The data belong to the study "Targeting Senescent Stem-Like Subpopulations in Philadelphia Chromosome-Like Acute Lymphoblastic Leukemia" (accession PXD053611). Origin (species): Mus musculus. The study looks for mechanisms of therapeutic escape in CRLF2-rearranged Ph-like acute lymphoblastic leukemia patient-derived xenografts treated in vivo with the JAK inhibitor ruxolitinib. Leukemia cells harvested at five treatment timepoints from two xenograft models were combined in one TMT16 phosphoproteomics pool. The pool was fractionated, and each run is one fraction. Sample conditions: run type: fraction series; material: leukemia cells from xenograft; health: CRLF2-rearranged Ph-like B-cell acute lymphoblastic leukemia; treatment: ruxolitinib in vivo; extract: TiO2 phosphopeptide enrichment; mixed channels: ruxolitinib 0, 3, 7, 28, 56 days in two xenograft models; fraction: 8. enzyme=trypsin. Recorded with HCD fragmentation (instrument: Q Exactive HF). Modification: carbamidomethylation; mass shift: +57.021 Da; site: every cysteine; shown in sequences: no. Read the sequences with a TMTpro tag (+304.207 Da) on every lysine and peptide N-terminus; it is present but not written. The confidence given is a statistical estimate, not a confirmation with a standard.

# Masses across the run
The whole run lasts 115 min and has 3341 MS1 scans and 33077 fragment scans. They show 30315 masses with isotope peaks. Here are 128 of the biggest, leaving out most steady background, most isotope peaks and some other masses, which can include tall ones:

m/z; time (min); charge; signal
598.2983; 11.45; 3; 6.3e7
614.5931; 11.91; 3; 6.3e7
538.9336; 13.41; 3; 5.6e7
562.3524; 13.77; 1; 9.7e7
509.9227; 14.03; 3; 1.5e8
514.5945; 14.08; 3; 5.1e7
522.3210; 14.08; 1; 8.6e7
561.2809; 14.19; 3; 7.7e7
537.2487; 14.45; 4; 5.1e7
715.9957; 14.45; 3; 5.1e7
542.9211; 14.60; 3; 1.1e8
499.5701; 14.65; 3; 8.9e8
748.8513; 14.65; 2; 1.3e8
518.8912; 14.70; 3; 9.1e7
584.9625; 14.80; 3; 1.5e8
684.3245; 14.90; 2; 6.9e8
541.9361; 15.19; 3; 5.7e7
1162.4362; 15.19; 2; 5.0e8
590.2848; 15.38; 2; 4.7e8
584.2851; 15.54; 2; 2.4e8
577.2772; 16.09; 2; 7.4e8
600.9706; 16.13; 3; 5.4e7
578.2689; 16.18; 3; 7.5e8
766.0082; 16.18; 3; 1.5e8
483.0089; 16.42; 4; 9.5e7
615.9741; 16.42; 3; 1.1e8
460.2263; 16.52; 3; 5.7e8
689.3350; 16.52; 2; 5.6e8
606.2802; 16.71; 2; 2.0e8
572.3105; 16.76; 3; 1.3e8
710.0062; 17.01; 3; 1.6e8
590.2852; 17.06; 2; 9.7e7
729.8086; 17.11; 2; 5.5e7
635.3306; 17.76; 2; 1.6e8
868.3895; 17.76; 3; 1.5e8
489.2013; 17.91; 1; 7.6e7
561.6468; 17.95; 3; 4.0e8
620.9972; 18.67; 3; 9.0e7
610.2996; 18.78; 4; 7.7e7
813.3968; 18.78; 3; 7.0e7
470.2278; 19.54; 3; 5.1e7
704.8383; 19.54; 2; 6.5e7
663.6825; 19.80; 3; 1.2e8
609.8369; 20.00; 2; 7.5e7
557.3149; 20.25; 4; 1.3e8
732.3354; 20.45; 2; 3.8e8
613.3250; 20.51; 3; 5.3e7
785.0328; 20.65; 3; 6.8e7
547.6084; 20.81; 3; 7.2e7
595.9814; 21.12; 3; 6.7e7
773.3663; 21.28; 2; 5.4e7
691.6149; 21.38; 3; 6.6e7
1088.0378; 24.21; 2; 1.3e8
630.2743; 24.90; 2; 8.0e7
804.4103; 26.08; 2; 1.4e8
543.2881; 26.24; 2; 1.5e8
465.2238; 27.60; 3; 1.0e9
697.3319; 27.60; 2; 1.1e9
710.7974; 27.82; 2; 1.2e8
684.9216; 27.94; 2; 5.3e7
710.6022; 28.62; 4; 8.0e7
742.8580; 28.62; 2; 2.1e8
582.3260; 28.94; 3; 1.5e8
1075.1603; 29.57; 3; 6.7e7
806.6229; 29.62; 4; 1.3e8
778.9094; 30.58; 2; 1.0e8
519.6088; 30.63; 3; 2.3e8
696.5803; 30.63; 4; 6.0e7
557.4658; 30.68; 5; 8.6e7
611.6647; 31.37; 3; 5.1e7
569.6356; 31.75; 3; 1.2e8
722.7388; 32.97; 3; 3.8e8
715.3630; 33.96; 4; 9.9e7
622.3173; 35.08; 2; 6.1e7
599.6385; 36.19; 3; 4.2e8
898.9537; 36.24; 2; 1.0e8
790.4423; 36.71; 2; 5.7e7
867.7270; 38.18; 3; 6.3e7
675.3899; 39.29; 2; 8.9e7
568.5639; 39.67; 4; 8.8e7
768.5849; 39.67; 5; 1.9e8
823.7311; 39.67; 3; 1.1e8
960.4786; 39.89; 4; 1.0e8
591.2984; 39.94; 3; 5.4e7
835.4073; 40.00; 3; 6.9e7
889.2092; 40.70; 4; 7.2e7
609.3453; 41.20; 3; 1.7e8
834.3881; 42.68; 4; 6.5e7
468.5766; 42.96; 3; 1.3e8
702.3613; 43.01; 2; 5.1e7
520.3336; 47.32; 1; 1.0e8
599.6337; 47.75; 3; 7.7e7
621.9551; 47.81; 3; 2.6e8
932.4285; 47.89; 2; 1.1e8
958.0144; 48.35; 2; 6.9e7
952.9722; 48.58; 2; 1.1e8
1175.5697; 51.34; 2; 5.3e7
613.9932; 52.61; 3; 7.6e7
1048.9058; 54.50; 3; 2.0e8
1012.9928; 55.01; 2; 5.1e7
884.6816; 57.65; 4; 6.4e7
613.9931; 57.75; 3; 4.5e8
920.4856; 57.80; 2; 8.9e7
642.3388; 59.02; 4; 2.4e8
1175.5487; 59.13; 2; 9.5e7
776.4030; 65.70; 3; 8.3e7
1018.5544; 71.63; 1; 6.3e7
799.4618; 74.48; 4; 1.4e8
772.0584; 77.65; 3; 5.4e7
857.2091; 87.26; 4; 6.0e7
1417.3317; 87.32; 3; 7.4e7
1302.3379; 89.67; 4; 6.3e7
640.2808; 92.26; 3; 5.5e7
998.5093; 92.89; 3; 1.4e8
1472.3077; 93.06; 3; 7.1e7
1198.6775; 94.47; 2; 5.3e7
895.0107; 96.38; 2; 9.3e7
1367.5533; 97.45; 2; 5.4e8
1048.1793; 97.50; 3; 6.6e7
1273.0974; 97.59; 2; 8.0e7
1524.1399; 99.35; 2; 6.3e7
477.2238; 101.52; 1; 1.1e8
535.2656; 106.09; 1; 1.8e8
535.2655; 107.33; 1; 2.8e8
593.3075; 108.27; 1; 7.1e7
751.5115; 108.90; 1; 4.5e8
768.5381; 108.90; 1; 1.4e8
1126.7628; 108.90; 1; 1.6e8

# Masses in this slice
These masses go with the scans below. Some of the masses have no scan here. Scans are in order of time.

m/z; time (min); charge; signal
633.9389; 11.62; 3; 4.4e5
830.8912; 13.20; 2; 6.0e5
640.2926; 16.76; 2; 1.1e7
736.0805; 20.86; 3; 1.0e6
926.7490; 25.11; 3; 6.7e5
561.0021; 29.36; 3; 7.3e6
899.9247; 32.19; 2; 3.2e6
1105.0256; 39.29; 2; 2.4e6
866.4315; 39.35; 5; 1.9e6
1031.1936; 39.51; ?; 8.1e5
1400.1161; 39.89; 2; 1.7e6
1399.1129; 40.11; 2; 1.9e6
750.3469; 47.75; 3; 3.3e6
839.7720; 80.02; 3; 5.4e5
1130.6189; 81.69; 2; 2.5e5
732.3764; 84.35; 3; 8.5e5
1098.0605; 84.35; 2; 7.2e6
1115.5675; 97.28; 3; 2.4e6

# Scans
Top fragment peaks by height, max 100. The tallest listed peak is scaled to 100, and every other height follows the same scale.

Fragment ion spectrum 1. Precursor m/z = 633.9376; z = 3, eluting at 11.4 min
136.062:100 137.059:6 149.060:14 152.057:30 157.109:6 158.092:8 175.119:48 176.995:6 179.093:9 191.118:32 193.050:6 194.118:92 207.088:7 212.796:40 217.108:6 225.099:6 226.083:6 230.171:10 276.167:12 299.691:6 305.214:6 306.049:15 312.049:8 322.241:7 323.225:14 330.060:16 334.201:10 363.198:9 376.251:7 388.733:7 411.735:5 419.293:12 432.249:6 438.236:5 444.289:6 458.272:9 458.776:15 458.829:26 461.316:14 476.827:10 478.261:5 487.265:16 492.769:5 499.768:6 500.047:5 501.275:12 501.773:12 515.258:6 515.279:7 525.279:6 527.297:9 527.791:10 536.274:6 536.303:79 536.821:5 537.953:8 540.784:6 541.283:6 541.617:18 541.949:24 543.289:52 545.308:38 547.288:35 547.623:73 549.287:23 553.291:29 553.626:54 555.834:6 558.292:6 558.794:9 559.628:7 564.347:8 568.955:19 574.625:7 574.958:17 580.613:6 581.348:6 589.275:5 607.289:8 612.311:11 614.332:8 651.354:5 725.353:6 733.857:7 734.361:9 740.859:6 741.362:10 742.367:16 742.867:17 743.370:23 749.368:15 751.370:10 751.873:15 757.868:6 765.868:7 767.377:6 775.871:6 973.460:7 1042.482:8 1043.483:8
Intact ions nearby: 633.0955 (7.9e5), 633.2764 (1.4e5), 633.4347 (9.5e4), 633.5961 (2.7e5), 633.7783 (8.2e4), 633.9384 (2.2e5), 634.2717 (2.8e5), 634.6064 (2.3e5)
ID: RHSHS[+79.9663]HS[+79.9663]PM[+15.9949]STR (prob. 0.50); or RHSHSHS[+79.9663]PM[+15.9949]S[+79.9663]TR (prob. 0.10); or RHS[+79.9663]HS[+79.9663]HSPM[+15.9949]STR (prob. 0.10); or RHS[+79.9663]HSHS[+79.9663]PM[+15.9949]STR (prob. 0.10)
These differ only in where the modification sits.
Peak identities (top candidate):
y1-H2O 157.109
y1-NH3 158.092
y1 175.119
y2 276.167
b2^2 299.691
intact tag 305.214
b3-H2O^2 334.201
y3 363.198
b4^2 411.735
b1 461.316
y5-CH4SO 543.289
b2-NH3 581.348
y5-H2O 589.275
y5 607.289

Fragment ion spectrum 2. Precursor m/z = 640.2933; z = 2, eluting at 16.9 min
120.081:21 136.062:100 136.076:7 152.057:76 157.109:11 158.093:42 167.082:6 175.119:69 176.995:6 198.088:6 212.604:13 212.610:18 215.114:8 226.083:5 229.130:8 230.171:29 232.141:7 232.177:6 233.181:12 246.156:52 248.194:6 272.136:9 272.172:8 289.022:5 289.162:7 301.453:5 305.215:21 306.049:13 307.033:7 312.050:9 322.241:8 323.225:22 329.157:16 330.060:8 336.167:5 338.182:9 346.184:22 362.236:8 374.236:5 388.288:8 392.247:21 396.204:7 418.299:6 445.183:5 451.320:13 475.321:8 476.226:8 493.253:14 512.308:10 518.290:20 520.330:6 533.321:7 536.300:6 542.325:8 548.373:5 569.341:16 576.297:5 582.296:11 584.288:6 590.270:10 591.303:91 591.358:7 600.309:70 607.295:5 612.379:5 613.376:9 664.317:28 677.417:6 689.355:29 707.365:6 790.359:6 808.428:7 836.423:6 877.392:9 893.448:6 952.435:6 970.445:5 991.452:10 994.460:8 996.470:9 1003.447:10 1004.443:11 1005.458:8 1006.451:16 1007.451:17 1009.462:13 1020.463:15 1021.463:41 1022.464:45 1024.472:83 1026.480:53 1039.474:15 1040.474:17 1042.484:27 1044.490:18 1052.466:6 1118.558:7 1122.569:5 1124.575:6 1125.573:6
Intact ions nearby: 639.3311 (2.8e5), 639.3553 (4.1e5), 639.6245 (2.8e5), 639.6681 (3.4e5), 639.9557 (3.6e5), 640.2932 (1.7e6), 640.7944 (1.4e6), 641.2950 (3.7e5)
ID: SGS[+79.9663]GNFGGGR (prob. 0.98)
Peak identities:
imm F 120.081
y1-H2O 157.109
y1-NH3 158.093
y1 175.119
y2-NH3 215.114
y2 232.141
y3-NH3 272.136
y3 289.162
intact tag 305.215
y4-NH3 329.157
y4 346.184
b1 392.247
y5-NH3 476.226
y5 493.253
b3-H3PO4 518.290
y6-NH3 590.270
precursor-H3PO4^2 591.303
y6 607.295
y7 664.317
b5-H3PO4 689.355
y9-H3PO4 790.359
b6-H3PO4 836.423
b7-H3PO4 893.448

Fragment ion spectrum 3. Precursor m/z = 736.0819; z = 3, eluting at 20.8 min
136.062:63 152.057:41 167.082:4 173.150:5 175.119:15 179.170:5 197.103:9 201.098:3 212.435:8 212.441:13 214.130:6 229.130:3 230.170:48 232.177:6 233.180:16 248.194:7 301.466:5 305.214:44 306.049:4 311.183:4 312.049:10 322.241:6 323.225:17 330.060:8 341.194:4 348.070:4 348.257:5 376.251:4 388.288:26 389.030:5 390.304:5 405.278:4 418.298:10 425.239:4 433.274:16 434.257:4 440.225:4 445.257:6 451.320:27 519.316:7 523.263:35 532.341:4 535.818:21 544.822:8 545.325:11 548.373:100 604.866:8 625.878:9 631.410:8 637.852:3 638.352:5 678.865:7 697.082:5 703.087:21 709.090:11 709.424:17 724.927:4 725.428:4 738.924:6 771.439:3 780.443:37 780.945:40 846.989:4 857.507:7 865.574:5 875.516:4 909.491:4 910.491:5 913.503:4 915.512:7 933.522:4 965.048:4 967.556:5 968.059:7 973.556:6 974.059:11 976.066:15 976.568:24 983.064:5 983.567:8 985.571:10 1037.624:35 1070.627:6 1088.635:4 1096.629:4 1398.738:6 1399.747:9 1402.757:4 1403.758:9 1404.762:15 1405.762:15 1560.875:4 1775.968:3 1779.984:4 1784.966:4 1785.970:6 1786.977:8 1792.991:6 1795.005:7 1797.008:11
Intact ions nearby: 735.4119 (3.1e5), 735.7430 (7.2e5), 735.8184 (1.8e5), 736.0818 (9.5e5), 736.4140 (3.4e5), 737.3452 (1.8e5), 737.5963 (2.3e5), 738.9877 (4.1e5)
ID: QKGDGRPET[+79.9663]PK via the M+1 peak (prob. 0.99)
Peak identities:
intact tag 305.214
GRP internal 311.183
a1 405.278
b1 433.274
GRPE internal 440.225
y1 451.320
b4^2 519.316
y7-H3PO4^2 535.818
y2 548.373
b6^2 625.878
y3-H3PO4 631.410
precursor-H3PO4^3 703.087
b8^2 738.924
b9-H3PO4^2 780.443
b9-H3PO4^2 isotope 780.945
y5-H3PO4 857.507
b2 865.574
b4 1037.624
y7-H3PO4 1070.627

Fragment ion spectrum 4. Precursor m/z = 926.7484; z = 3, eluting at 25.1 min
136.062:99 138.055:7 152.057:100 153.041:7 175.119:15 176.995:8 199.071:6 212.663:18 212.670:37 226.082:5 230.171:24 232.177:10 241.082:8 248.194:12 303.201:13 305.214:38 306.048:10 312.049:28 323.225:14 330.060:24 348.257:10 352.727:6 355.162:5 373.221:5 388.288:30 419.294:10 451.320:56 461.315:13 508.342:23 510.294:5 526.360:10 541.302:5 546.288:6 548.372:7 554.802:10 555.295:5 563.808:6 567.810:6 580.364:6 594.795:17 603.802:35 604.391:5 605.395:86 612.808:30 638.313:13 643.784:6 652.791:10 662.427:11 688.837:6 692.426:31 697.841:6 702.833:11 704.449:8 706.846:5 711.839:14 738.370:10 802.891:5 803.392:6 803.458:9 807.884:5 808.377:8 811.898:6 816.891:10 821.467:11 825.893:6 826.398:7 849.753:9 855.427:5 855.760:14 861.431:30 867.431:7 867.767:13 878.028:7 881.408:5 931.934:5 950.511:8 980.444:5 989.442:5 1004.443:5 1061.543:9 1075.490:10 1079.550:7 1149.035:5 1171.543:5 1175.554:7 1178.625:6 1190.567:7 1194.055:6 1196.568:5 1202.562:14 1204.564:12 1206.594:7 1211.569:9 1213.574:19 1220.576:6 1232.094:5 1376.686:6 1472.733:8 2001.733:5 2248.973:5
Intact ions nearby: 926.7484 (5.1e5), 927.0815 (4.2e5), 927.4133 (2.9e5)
ID: RSRS[+79.9663]TCGDS[+79.9663]EVEEESPGK (prob. 0.55); or RSRST[+79.9663]CGDS[+79.9663]EVEEESPGK (prob. 0.35)
These differ only in where the modification sits.
Peak identities (top candidate):
y3^2 303.201
intact tag 305.214
b3^2 352.727
y1 451.320
b1 461.315
y2 508.342
b7-H3PO4^2 546.288
b8-H3PO4^2 603.802
y3 605.395
b8-H2O^2 643.784
b8^2 652.791
y4 692.426
b3 704.449
y5-H2O 803.458
y5 821.467
y6 950.511
y7-H2O 1061.543
y7 1079.550
b7-H2O 1171.543
y8 1178.625
b8-H3PO4 1206.594
y10-H3PO4 1376.686

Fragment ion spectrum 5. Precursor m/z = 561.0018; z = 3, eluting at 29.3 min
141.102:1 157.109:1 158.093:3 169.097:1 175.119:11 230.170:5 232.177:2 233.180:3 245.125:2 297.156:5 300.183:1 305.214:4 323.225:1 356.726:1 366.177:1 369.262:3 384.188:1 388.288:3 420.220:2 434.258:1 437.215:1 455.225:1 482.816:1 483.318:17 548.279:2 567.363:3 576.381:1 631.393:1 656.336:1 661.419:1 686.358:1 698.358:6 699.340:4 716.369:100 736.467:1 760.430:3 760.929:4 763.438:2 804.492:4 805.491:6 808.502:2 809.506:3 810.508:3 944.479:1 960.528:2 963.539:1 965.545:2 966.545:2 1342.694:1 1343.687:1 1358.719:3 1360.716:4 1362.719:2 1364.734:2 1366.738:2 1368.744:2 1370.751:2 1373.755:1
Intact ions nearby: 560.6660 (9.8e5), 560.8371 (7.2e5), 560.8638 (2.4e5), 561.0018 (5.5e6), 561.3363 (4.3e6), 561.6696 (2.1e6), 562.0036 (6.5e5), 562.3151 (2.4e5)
ID: KLDPAQSASR (prob. 0.99)
Peak identities:
PA-CO internal 141.102
y1-H2O 157.109
y1-NH3 158.093
PA internal 169.097
y1 175.119
y2-NH3 245.125
PAQ internal 297.156
intact tag 305.214
b1^2 369.262
PAQS internal 384.188
y4 420.220
PAQSA internal 455.225
b3^2 483.318
y5 548.279
b5^2 567.363
b6^2 631.393
y7-H2O 698.358
y7-NH3 699.340
y7 716.369
y9 944.479

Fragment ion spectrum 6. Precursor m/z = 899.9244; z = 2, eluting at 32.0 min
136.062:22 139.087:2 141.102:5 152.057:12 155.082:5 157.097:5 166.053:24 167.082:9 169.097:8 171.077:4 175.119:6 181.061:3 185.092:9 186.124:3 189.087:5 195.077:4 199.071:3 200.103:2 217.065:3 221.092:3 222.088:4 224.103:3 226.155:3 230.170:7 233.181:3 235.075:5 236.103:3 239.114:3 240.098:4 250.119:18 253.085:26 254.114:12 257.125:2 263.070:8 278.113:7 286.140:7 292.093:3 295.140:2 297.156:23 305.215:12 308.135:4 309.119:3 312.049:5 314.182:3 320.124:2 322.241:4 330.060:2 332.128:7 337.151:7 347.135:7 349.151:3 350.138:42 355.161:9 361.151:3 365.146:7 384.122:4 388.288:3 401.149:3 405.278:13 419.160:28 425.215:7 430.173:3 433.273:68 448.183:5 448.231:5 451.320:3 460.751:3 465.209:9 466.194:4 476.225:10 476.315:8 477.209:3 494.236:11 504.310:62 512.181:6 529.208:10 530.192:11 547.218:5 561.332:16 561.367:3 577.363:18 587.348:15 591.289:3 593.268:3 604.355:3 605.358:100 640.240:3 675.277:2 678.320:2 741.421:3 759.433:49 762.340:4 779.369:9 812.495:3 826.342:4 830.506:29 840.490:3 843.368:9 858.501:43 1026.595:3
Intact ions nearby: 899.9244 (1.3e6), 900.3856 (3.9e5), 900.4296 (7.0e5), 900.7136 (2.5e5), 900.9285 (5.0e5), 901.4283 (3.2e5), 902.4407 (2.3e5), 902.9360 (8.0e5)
ID: QATPGVPAQQS[+79.9663]PSM[+15.9949] (prob. 0.99)
Peak identities:
PA-CO internal 141.102
PG internal 155.082
GV internal 157.097
y1 166.053
PS-H2O internal 167.082
PA internal 169.097
PS internal 185.092
y2-CH4SO 189.087
AQ internal 200.103
y2-H2O 235.075
y2 253.085
QQ internal 257.125
y3-CH4SO 286.140
PAQ internal 297.156
intact tag 305.215
y3-H2O 332.128
y3 350.138
a1 405.278
y4-H3PO4 419.160
PAQQ internal 425.215
b1 433.273
a2 476.315
b2 504.310
y5-H3PO4 547.218
a3 577.363
b3-H2O 587.348
b3 605.358
y6-H3PO4 675.277
b5-H2O 741.421
b5 759.433
a6 830.506
b6-H2O 840.490
y8-H3PO4 843.368
b6 858.501
b8 1026.595

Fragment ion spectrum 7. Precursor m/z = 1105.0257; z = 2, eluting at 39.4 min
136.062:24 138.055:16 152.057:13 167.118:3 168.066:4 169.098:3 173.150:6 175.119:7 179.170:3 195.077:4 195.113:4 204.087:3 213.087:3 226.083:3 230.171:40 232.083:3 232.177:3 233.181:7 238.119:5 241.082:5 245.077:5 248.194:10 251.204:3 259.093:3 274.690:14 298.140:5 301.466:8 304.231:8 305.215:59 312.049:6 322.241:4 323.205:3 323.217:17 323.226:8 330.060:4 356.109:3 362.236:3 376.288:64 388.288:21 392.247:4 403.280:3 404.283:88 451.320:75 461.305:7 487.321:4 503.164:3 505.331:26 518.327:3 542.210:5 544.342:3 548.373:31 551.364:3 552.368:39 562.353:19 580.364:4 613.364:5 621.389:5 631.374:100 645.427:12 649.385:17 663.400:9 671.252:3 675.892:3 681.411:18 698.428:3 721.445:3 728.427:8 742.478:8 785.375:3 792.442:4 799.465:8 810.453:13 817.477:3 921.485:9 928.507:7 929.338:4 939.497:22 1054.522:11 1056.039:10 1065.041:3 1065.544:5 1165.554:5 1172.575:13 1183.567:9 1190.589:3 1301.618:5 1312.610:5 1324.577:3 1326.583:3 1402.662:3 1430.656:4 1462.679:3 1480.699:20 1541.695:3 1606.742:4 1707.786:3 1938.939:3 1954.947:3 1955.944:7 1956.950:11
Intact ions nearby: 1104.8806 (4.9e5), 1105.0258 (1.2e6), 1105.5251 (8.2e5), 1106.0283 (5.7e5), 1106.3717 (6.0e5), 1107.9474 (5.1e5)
ID: VTGS[+79.9663]PAEEDEEETK (prob. 0.99)
Peak identities:
PA internal 169.098
EE-H2O internal 241.082
ED internal 245.077
EE internal 259.093
PAE internal 298.140
intact tag 305.215
a1 376.288
b1 404.283
y1 451.320
b2-H2O 487.321
EEDE internal 503.164
b2 505.331
PAEED internal 542.210
b3-H2O 544.342
y2 552.368
b3 562.353
b4-H3PO4 631.374
y3-H2O 663.400
PAEEDE internal 671.252
y3 681.411
b5-H3PO4 728.427
y4-H2O 792.442
b6-H3PO4 799.465
y4 810.453
y5-H2O 921.485
b7-H3PO4 928.507
y5 939.497
y6 1054.522
precursor-H3PO4^2 1056.039
y7-H2O 1165.554
b9-H3PO4 1172.575
y7 1183.567
b10-H3PO4 1301.618
y8 1312.610
b11-H3PO4 1430.656
y10-H2O 1462.679
y10 1480.699
y12-H3PO4 1606.742
y13-H3PO4 1707.786

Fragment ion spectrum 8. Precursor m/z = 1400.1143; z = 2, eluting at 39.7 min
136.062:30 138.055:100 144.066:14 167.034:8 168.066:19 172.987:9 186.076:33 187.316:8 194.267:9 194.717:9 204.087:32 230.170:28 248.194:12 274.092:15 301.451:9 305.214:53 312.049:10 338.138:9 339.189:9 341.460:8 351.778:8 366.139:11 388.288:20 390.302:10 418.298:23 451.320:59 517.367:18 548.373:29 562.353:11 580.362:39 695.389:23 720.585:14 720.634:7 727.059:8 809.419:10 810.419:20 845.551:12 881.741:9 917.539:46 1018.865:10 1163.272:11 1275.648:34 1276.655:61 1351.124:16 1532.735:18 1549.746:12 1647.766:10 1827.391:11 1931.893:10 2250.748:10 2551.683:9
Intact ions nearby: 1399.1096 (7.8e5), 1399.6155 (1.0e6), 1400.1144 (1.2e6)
ID: LVREDENDAS[+79.9663]DDEDDDEK via the M+2 peak (prob. 0.85)
Peak identities:
intact tag 305.214
a1 390.302
b1 418.298
y1 451.320
b2 517.367
y2-H2O 562.353
y2 580.362
y3 695.389
y4 810.419
b5 917.539
b8 1275.648
b8 isotope 1276.655

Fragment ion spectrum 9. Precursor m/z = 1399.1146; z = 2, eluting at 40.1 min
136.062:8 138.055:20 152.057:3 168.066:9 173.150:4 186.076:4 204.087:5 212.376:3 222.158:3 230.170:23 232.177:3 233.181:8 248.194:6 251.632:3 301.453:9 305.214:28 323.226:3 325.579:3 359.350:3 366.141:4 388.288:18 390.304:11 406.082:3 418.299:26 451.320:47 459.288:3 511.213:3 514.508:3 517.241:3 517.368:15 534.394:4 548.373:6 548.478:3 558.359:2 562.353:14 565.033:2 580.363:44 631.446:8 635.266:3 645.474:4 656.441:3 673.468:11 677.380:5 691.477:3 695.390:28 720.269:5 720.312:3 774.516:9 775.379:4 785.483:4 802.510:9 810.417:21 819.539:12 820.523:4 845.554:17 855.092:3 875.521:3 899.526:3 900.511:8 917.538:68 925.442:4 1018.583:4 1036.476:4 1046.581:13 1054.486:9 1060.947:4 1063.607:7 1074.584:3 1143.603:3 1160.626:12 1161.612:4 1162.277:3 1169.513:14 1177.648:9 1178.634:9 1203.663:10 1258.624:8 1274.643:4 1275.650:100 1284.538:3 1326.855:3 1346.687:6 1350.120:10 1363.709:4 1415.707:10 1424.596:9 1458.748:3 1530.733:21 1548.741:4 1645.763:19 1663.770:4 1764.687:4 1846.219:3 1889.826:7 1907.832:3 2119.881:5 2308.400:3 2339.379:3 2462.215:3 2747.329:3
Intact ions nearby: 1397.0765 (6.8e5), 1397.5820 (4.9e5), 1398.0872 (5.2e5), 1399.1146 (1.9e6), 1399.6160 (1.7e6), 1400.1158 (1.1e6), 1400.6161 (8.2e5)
ID: LVREDENDAS[+79.9663]DDEDDDEK (prob. 0.99)
Peak identities:
intact tag 305.214
a1 390.304
b1 418.299
y1 451.320
b2 517.368
y2-H2O 562.353
y2 580.363
a3 645.474
b3-NH3 656.441
b3 673.468
y3-H2O 677.380
y3 695.390
a4 774.516
b4-NH3 785.483
b4 802.510
y4 810.417
b5-H2O 899.526
b5-NH3 900.511
b5 917.538
y5 925.442
a6 1018.583
y6-H2O 1036.476
b6 1046.581
y6 1054.486
b7-NH3 1143.603
b7 1160.626
y7 1169.513
b8-NH3 1258.624
b8 1275.650
y8 1284.538
b9 1346.687
precursor-H3PO4^2 1350.120
b10-H3PO4 1415.707
y10-H3PO4 1424.596
b11-H3PO4 1530.733
b12-H3PO4 1645.763
b14-H3PO4 1889.826
b16-H3PO4 2119.881

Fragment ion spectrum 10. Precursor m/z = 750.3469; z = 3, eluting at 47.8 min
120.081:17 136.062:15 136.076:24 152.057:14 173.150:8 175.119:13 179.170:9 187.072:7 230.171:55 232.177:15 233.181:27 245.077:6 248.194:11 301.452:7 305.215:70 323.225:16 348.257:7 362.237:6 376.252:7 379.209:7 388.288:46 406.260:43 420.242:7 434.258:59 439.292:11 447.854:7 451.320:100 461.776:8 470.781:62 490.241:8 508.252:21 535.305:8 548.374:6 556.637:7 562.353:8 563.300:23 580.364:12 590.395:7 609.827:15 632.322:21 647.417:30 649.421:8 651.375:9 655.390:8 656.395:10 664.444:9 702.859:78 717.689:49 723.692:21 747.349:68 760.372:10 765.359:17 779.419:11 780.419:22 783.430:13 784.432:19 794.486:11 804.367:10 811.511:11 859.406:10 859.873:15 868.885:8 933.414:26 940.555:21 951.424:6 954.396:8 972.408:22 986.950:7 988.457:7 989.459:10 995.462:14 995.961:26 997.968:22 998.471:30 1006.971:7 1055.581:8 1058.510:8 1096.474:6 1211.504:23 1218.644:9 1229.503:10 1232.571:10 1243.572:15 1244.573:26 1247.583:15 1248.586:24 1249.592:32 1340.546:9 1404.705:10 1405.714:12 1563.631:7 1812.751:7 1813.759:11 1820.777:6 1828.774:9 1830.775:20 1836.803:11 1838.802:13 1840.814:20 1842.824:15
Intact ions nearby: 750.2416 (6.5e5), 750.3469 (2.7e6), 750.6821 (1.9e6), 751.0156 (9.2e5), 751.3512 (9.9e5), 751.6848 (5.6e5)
ID: EES[+79.9663]DGEYDEFGRK (prob. 0.99)
Peak identities:
imm F 120.081
imm Y 136.076
GE internal 187.072
DE internal 245.077
intact tag 305.215
y4^2 406.260
b1 434.258
y1 451.320
y5-H2O^2 461.776
y5^2 470.781
EFGR internal 490.241
a2 535.305
b2 563.300
y2-NH3 590.395
y7^2 609.827
b3-H3PO4 632.322
y3-NH3 647.417
y3 664.444
y9^2 702.859
precursor-H3PO4^3 717.689
b4-H3PO4 747.349
y10^2 760.372
y4-NH3 794.486
b5-H3PO4 804.367
y4 811.511
y12-H3PO4^2 859.406
b6-H3PO4 933.414
y5 940.555
y6 1055.581
b7-H3PO4 1096.474
b8-H3PO4 1211.504
y7 1218.644
b9-H3PO4 1340.546
y9 1404.705
y9 isotope 1405.714

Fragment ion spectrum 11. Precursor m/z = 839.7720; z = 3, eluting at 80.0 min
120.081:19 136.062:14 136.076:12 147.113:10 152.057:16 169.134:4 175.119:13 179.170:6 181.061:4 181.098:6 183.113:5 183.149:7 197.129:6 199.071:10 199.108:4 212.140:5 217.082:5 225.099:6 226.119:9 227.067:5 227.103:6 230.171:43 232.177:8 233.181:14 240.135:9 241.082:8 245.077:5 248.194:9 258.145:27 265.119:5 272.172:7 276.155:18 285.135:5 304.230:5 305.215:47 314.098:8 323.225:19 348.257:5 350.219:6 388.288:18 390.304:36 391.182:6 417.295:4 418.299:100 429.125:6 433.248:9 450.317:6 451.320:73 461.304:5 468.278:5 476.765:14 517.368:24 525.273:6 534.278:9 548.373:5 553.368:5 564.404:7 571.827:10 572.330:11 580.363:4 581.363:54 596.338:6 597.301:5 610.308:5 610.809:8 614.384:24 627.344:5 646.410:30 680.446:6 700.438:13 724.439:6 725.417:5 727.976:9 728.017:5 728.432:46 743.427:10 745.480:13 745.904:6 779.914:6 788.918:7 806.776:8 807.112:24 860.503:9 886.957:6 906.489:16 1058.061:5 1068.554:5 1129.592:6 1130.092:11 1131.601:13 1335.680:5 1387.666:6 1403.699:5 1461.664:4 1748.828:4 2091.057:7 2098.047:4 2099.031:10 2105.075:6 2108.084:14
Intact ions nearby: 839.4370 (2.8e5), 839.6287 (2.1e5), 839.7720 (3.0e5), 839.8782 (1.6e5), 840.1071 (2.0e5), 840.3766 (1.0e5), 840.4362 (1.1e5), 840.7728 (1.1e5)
ID: LVEVDS[+79.9663]GRQIEYEYK via the M+1 peak (prob. 0.99)
Peak identities:
imm Y 136.076
intact tag 305.215
a1 390.304
b1 418.299
y1 451.320
b2 517.368
b8-H3PO4^2 571.827
b8-H3PO4^2 isotope 572.330
y2 614.384
b3 646.410
y3-H2O 725.417
y3 743.427
b4 745.480
y10-H3PO4^2 779.914
precursor-H3PO4^3 806.776
precursor-H3PO4^3 isotope 807.112
b5 860.503
y12-H3PO4^2 886.957
y4 906.489
y6-NH3 1131.601

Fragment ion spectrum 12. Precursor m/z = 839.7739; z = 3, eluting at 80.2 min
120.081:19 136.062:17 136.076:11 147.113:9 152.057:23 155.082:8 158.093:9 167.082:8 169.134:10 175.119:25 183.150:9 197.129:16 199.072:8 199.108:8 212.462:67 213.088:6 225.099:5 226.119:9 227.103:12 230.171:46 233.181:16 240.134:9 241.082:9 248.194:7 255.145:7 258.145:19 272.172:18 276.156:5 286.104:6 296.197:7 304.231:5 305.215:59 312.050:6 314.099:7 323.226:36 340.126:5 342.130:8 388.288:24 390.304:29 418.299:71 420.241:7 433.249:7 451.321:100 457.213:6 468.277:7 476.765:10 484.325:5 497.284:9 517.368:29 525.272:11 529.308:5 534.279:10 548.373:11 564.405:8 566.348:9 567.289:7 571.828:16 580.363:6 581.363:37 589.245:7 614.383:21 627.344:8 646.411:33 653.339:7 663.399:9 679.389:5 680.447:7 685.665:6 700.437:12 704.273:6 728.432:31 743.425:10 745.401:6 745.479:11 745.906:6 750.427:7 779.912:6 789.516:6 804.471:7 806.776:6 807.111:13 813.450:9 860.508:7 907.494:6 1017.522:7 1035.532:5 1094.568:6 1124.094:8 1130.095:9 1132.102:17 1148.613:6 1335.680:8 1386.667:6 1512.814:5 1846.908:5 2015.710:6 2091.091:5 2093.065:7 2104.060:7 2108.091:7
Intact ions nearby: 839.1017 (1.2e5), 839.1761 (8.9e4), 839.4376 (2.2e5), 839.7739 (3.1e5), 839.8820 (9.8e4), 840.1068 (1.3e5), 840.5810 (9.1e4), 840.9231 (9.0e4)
ID: LVEVDS[+79.9663]GRQIEYEYK via the M+1 peak (prob. 0.99)
Peak identities:
imm Y 136.076
intact tag 305.215
a1 390.304
b1 418.299
y1 451.321
b2 517.368
b8-H3PO4^2 571.828
y2 614.383
b3 646.411
y3 743.425
y9^2 745.401
b4 745.479
y9^2 isotope 745.906
y10-H3PO4^2 779.912
precursor-H3PO4^3 806.776
precursor-H3PO4^3 isotope 807.111
b5 860.508
y5-H2O 1017.522
y5 1035.532
y6 1148.613

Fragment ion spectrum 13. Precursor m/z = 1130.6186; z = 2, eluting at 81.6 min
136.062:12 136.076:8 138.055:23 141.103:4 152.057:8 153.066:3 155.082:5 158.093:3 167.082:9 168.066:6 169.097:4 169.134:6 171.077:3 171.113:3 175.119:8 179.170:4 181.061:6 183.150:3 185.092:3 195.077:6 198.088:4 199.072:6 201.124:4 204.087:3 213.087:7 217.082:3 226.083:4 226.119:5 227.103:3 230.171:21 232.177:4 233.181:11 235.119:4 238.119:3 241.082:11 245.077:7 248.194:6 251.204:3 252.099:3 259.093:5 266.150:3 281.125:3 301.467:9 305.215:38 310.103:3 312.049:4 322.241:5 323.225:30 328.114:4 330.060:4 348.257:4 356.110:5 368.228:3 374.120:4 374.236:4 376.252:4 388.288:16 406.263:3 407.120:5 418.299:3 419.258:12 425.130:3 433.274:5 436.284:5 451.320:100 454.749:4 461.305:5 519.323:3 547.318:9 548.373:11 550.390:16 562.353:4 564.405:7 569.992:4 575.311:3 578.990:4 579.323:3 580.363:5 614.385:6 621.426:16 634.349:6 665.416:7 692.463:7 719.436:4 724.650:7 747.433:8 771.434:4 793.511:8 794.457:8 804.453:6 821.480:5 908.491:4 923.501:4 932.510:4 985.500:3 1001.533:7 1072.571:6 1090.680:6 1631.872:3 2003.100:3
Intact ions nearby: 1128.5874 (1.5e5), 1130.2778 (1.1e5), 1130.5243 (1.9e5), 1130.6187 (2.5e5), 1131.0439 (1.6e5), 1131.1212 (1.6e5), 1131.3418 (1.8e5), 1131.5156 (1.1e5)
ID: NQSLGQS[+79.9663]APSLTAGLK (prob. 0.98)
Peak identities:
intact tag 305.215
b1 419.258
y1 451.320
a2 519.323
b2 547.318
y2 564.405
y3 621.426
b3 634.349
y4 692.463
a4 719.436
b4 747.433
y5 793.511
b5 804.453
b6 932.510
b7-H3PO4 1001.533
b8-H3PO4 1072.571
y8 1090.680

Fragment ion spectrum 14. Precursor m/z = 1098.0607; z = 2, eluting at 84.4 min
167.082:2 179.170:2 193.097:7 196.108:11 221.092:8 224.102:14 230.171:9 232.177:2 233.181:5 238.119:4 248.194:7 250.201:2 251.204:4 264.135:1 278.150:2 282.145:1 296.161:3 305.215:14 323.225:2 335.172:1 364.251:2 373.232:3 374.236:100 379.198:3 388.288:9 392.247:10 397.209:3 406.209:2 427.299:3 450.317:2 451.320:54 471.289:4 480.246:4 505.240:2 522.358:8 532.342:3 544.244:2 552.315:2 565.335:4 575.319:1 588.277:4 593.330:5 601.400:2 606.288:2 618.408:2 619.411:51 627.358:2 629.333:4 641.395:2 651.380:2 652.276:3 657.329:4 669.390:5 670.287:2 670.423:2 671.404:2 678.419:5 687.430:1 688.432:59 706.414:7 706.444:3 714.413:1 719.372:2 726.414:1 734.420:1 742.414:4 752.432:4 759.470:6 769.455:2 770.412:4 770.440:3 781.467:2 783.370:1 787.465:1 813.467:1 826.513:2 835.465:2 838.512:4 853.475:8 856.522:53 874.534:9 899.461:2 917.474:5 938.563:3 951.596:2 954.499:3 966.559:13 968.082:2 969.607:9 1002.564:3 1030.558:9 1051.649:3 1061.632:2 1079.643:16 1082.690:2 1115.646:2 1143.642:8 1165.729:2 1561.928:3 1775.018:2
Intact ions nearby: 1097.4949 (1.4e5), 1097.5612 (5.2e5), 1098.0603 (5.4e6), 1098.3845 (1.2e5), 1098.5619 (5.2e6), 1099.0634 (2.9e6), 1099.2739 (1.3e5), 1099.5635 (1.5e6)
ID: S[+79.9663]PPTTM[+15.9949]LLPAS[+79.9663]PAK (prob. 0.90)
Peak identities:
PPT-H2O internal 278.150
PPT internal 296.161
intact tag 305.215
PPTT internal 397.209
y1 451.320
b2-H3PO4 471.289
y2 522.358
PPTTM[+15.9949] internal 544.244
y3-H2O 601.400
y3 619.411
PPTTM[+15.9949]L internal 657.329
b4-H3PO4 669.390
y4-H3PO4 688.432
y5-H3PO4 759.470
b5-H3PO4 770.440
y13-H3PO4^2 813.467
y6-H3PO4 856.522
b6-H3PO4 917.474
y6 954.499
y7-H3PO4 969.607
b7-H3PO4 1030.558
y8-H3PO4 1082.690
b8-H3PO4 1143.642

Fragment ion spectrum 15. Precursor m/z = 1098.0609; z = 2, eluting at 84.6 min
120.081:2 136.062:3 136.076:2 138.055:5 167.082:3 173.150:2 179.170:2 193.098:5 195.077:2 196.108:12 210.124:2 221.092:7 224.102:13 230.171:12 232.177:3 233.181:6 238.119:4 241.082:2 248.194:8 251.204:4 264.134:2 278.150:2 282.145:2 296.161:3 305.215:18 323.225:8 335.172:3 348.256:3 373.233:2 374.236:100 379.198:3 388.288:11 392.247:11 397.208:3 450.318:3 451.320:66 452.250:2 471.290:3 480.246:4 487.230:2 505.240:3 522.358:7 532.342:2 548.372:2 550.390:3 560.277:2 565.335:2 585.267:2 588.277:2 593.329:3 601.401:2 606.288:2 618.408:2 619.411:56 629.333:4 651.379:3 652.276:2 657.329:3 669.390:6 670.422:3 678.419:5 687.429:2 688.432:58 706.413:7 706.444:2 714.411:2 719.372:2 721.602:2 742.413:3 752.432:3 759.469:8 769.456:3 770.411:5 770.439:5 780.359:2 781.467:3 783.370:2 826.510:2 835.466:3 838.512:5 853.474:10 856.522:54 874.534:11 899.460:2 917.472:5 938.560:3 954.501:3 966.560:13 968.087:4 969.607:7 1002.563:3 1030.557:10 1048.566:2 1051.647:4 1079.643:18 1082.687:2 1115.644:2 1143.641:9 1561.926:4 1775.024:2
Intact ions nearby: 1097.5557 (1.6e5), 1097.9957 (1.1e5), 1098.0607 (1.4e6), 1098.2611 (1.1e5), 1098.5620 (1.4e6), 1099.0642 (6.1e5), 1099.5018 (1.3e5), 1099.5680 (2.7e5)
Same precursor as scan 14 and at about the same time. Shared peaks include scan 14's y1, y2, y3 and y6.
ID: S[+79.9663]PPTTM[+15.9949]LLPAS[+79.9663]PAK (prob. 0.55); or SPPT[+79.9663]TM[+15.9949]LLPAS[+79.9663]PAK (prob. 0.30); or SPPTT[+79.9663]M[+15.9949]LLPAS[+79.9663]PAK (prob. 0.15)
These differ only in where the modification sits.
Peak identities (top candidate):
PPT-H2O internal 278.150
PPT internal 296.161
intact tag 305.215
PPTT internal 397.208
y1 451.320
b2-H3PO4 471.290
y2 522.358
PTTM[+15.9949]L internal 560.277
y3-H2O 601.401
y3 619.411
PPTTM[+15.9949]L internal 657.329
b4-H3PO4 669.390
y4-H3PO4 688.432
y5-H3PO4 759.469
b5-H3PO4 770.439
y6-H3PO4 856.522
b6-H3PO4 917.472
y6 954.501
y7-H3PO4 969.607
b7-H3PO4 1030.557
y8-H3PO4 1082.687
b8-H3PO4 1143.641

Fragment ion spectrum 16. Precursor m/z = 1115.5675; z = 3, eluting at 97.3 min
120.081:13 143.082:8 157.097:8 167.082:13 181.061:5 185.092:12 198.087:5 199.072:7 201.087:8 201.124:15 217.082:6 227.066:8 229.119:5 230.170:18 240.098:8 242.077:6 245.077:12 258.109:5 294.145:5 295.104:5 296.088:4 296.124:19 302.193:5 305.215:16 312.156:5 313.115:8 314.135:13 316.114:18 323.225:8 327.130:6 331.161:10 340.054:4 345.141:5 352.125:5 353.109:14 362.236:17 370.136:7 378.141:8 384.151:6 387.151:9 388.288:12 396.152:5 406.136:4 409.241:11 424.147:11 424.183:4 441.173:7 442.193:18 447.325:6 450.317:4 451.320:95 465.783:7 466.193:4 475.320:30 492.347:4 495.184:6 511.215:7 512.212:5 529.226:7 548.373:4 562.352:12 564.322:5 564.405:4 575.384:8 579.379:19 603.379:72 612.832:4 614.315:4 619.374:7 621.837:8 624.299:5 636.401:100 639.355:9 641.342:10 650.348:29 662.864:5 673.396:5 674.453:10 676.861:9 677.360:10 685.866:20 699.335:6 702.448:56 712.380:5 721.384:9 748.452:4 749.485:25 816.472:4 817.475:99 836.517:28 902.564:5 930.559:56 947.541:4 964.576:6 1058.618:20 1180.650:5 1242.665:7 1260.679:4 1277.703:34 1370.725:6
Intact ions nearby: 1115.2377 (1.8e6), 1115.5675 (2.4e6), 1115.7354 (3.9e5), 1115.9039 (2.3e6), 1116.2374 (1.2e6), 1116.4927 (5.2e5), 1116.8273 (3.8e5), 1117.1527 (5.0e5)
ID: GLQVDLQS[+79.9663]DGAAAEDIVPSEQSLGQK via the M+1 peak (prob. 0.99)
Peak identities:
AA internal 143.082
PS-CO internal 157.097
PS-H2O internal 167.082
PS internal 185.092
SE-H2O internal 199.072
AE internal 201.087
SL internal 201.124
SE internal 217.082
ED-H2O internal 227.066
DL internal 229.119
EQ-H2O internal 240.098
ED internal 245.077
EQ internal 258.109
PSE-H2O internal 296.124
intact tag 305.215
PSE internal 314.135
AED internal 316.114
SEQ-H2O internal 327.130
S[+79.9663]DG internal 340.054
SEQ internal 345.141
b1 362.236
AAED internal 387.151
PSEQ internal 442.193
a2 447.325
y1 451.320
b2 475.320
PSEQS internal 529.226
y2-NH3 562.352
a3 575.384
y2 579.379
b3 603.379
y3-NH3 619.374
y3 636.401
y9^2 639.355
a4 674.453
b4 702.448
y4 749.485
b5 817.475
y5 836.517
a6 902.564
b6 930.559
y6-NH3 947.541
y6 964.576
b7 1058.618
y8 1180.650
b9-H3PO4 1242.665
y9-NH3 1260.679
y9 1277.703
b11-H3PO4 1370.725

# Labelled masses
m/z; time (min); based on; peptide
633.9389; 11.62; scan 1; RHSHS[+79.9663]HS[+79.9663]PM[+15.9949]STR (site uncertain)
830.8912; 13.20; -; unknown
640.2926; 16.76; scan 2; SGS[+79.9663]GNFGGGR
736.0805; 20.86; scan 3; QKGDGRPET[+79.9663]PK via the M+1 peak
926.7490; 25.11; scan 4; RSRS[+79.9663]TCGDS[+79.9663]EVEEESPGK (site uncertain)
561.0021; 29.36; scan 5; KLDPAQSASR
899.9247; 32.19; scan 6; QATPGVPAQQS[+79.9663]PSM[+15.9949]
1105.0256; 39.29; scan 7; VTGS[+79.9663]PAEEDEEETK
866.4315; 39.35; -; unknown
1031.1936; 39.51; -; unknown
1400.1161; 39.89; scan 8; LVREDENDAS[+79.9663]DDEDDDEK via the M+2 peak
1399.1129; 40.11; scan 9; LVREDENDAS[+79.9663]DDEDDDEK
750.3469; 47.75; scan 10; EES[+79.9663]DGEYDEFGRK
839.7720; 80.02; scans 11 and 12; LVEVDS[+79.9663]GRQIEYEYK via the M+1 peak
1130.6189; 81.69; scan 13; NQSLGQS[+79.9663]APSLTAGLK
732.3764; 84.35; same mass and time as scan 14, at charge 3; S[+79.9663]PPTTM[+15.9949]LLPAS[+79.9663]PAK
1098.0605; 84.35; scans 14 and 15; S[+79.9663]PPTTM[+15.9949]LLPAS[+79.9663]PAK
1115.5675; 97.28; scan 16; GLQVDLQS[+79.9663]DGAAAEDIVPSEQSLGQK via the M+1 peak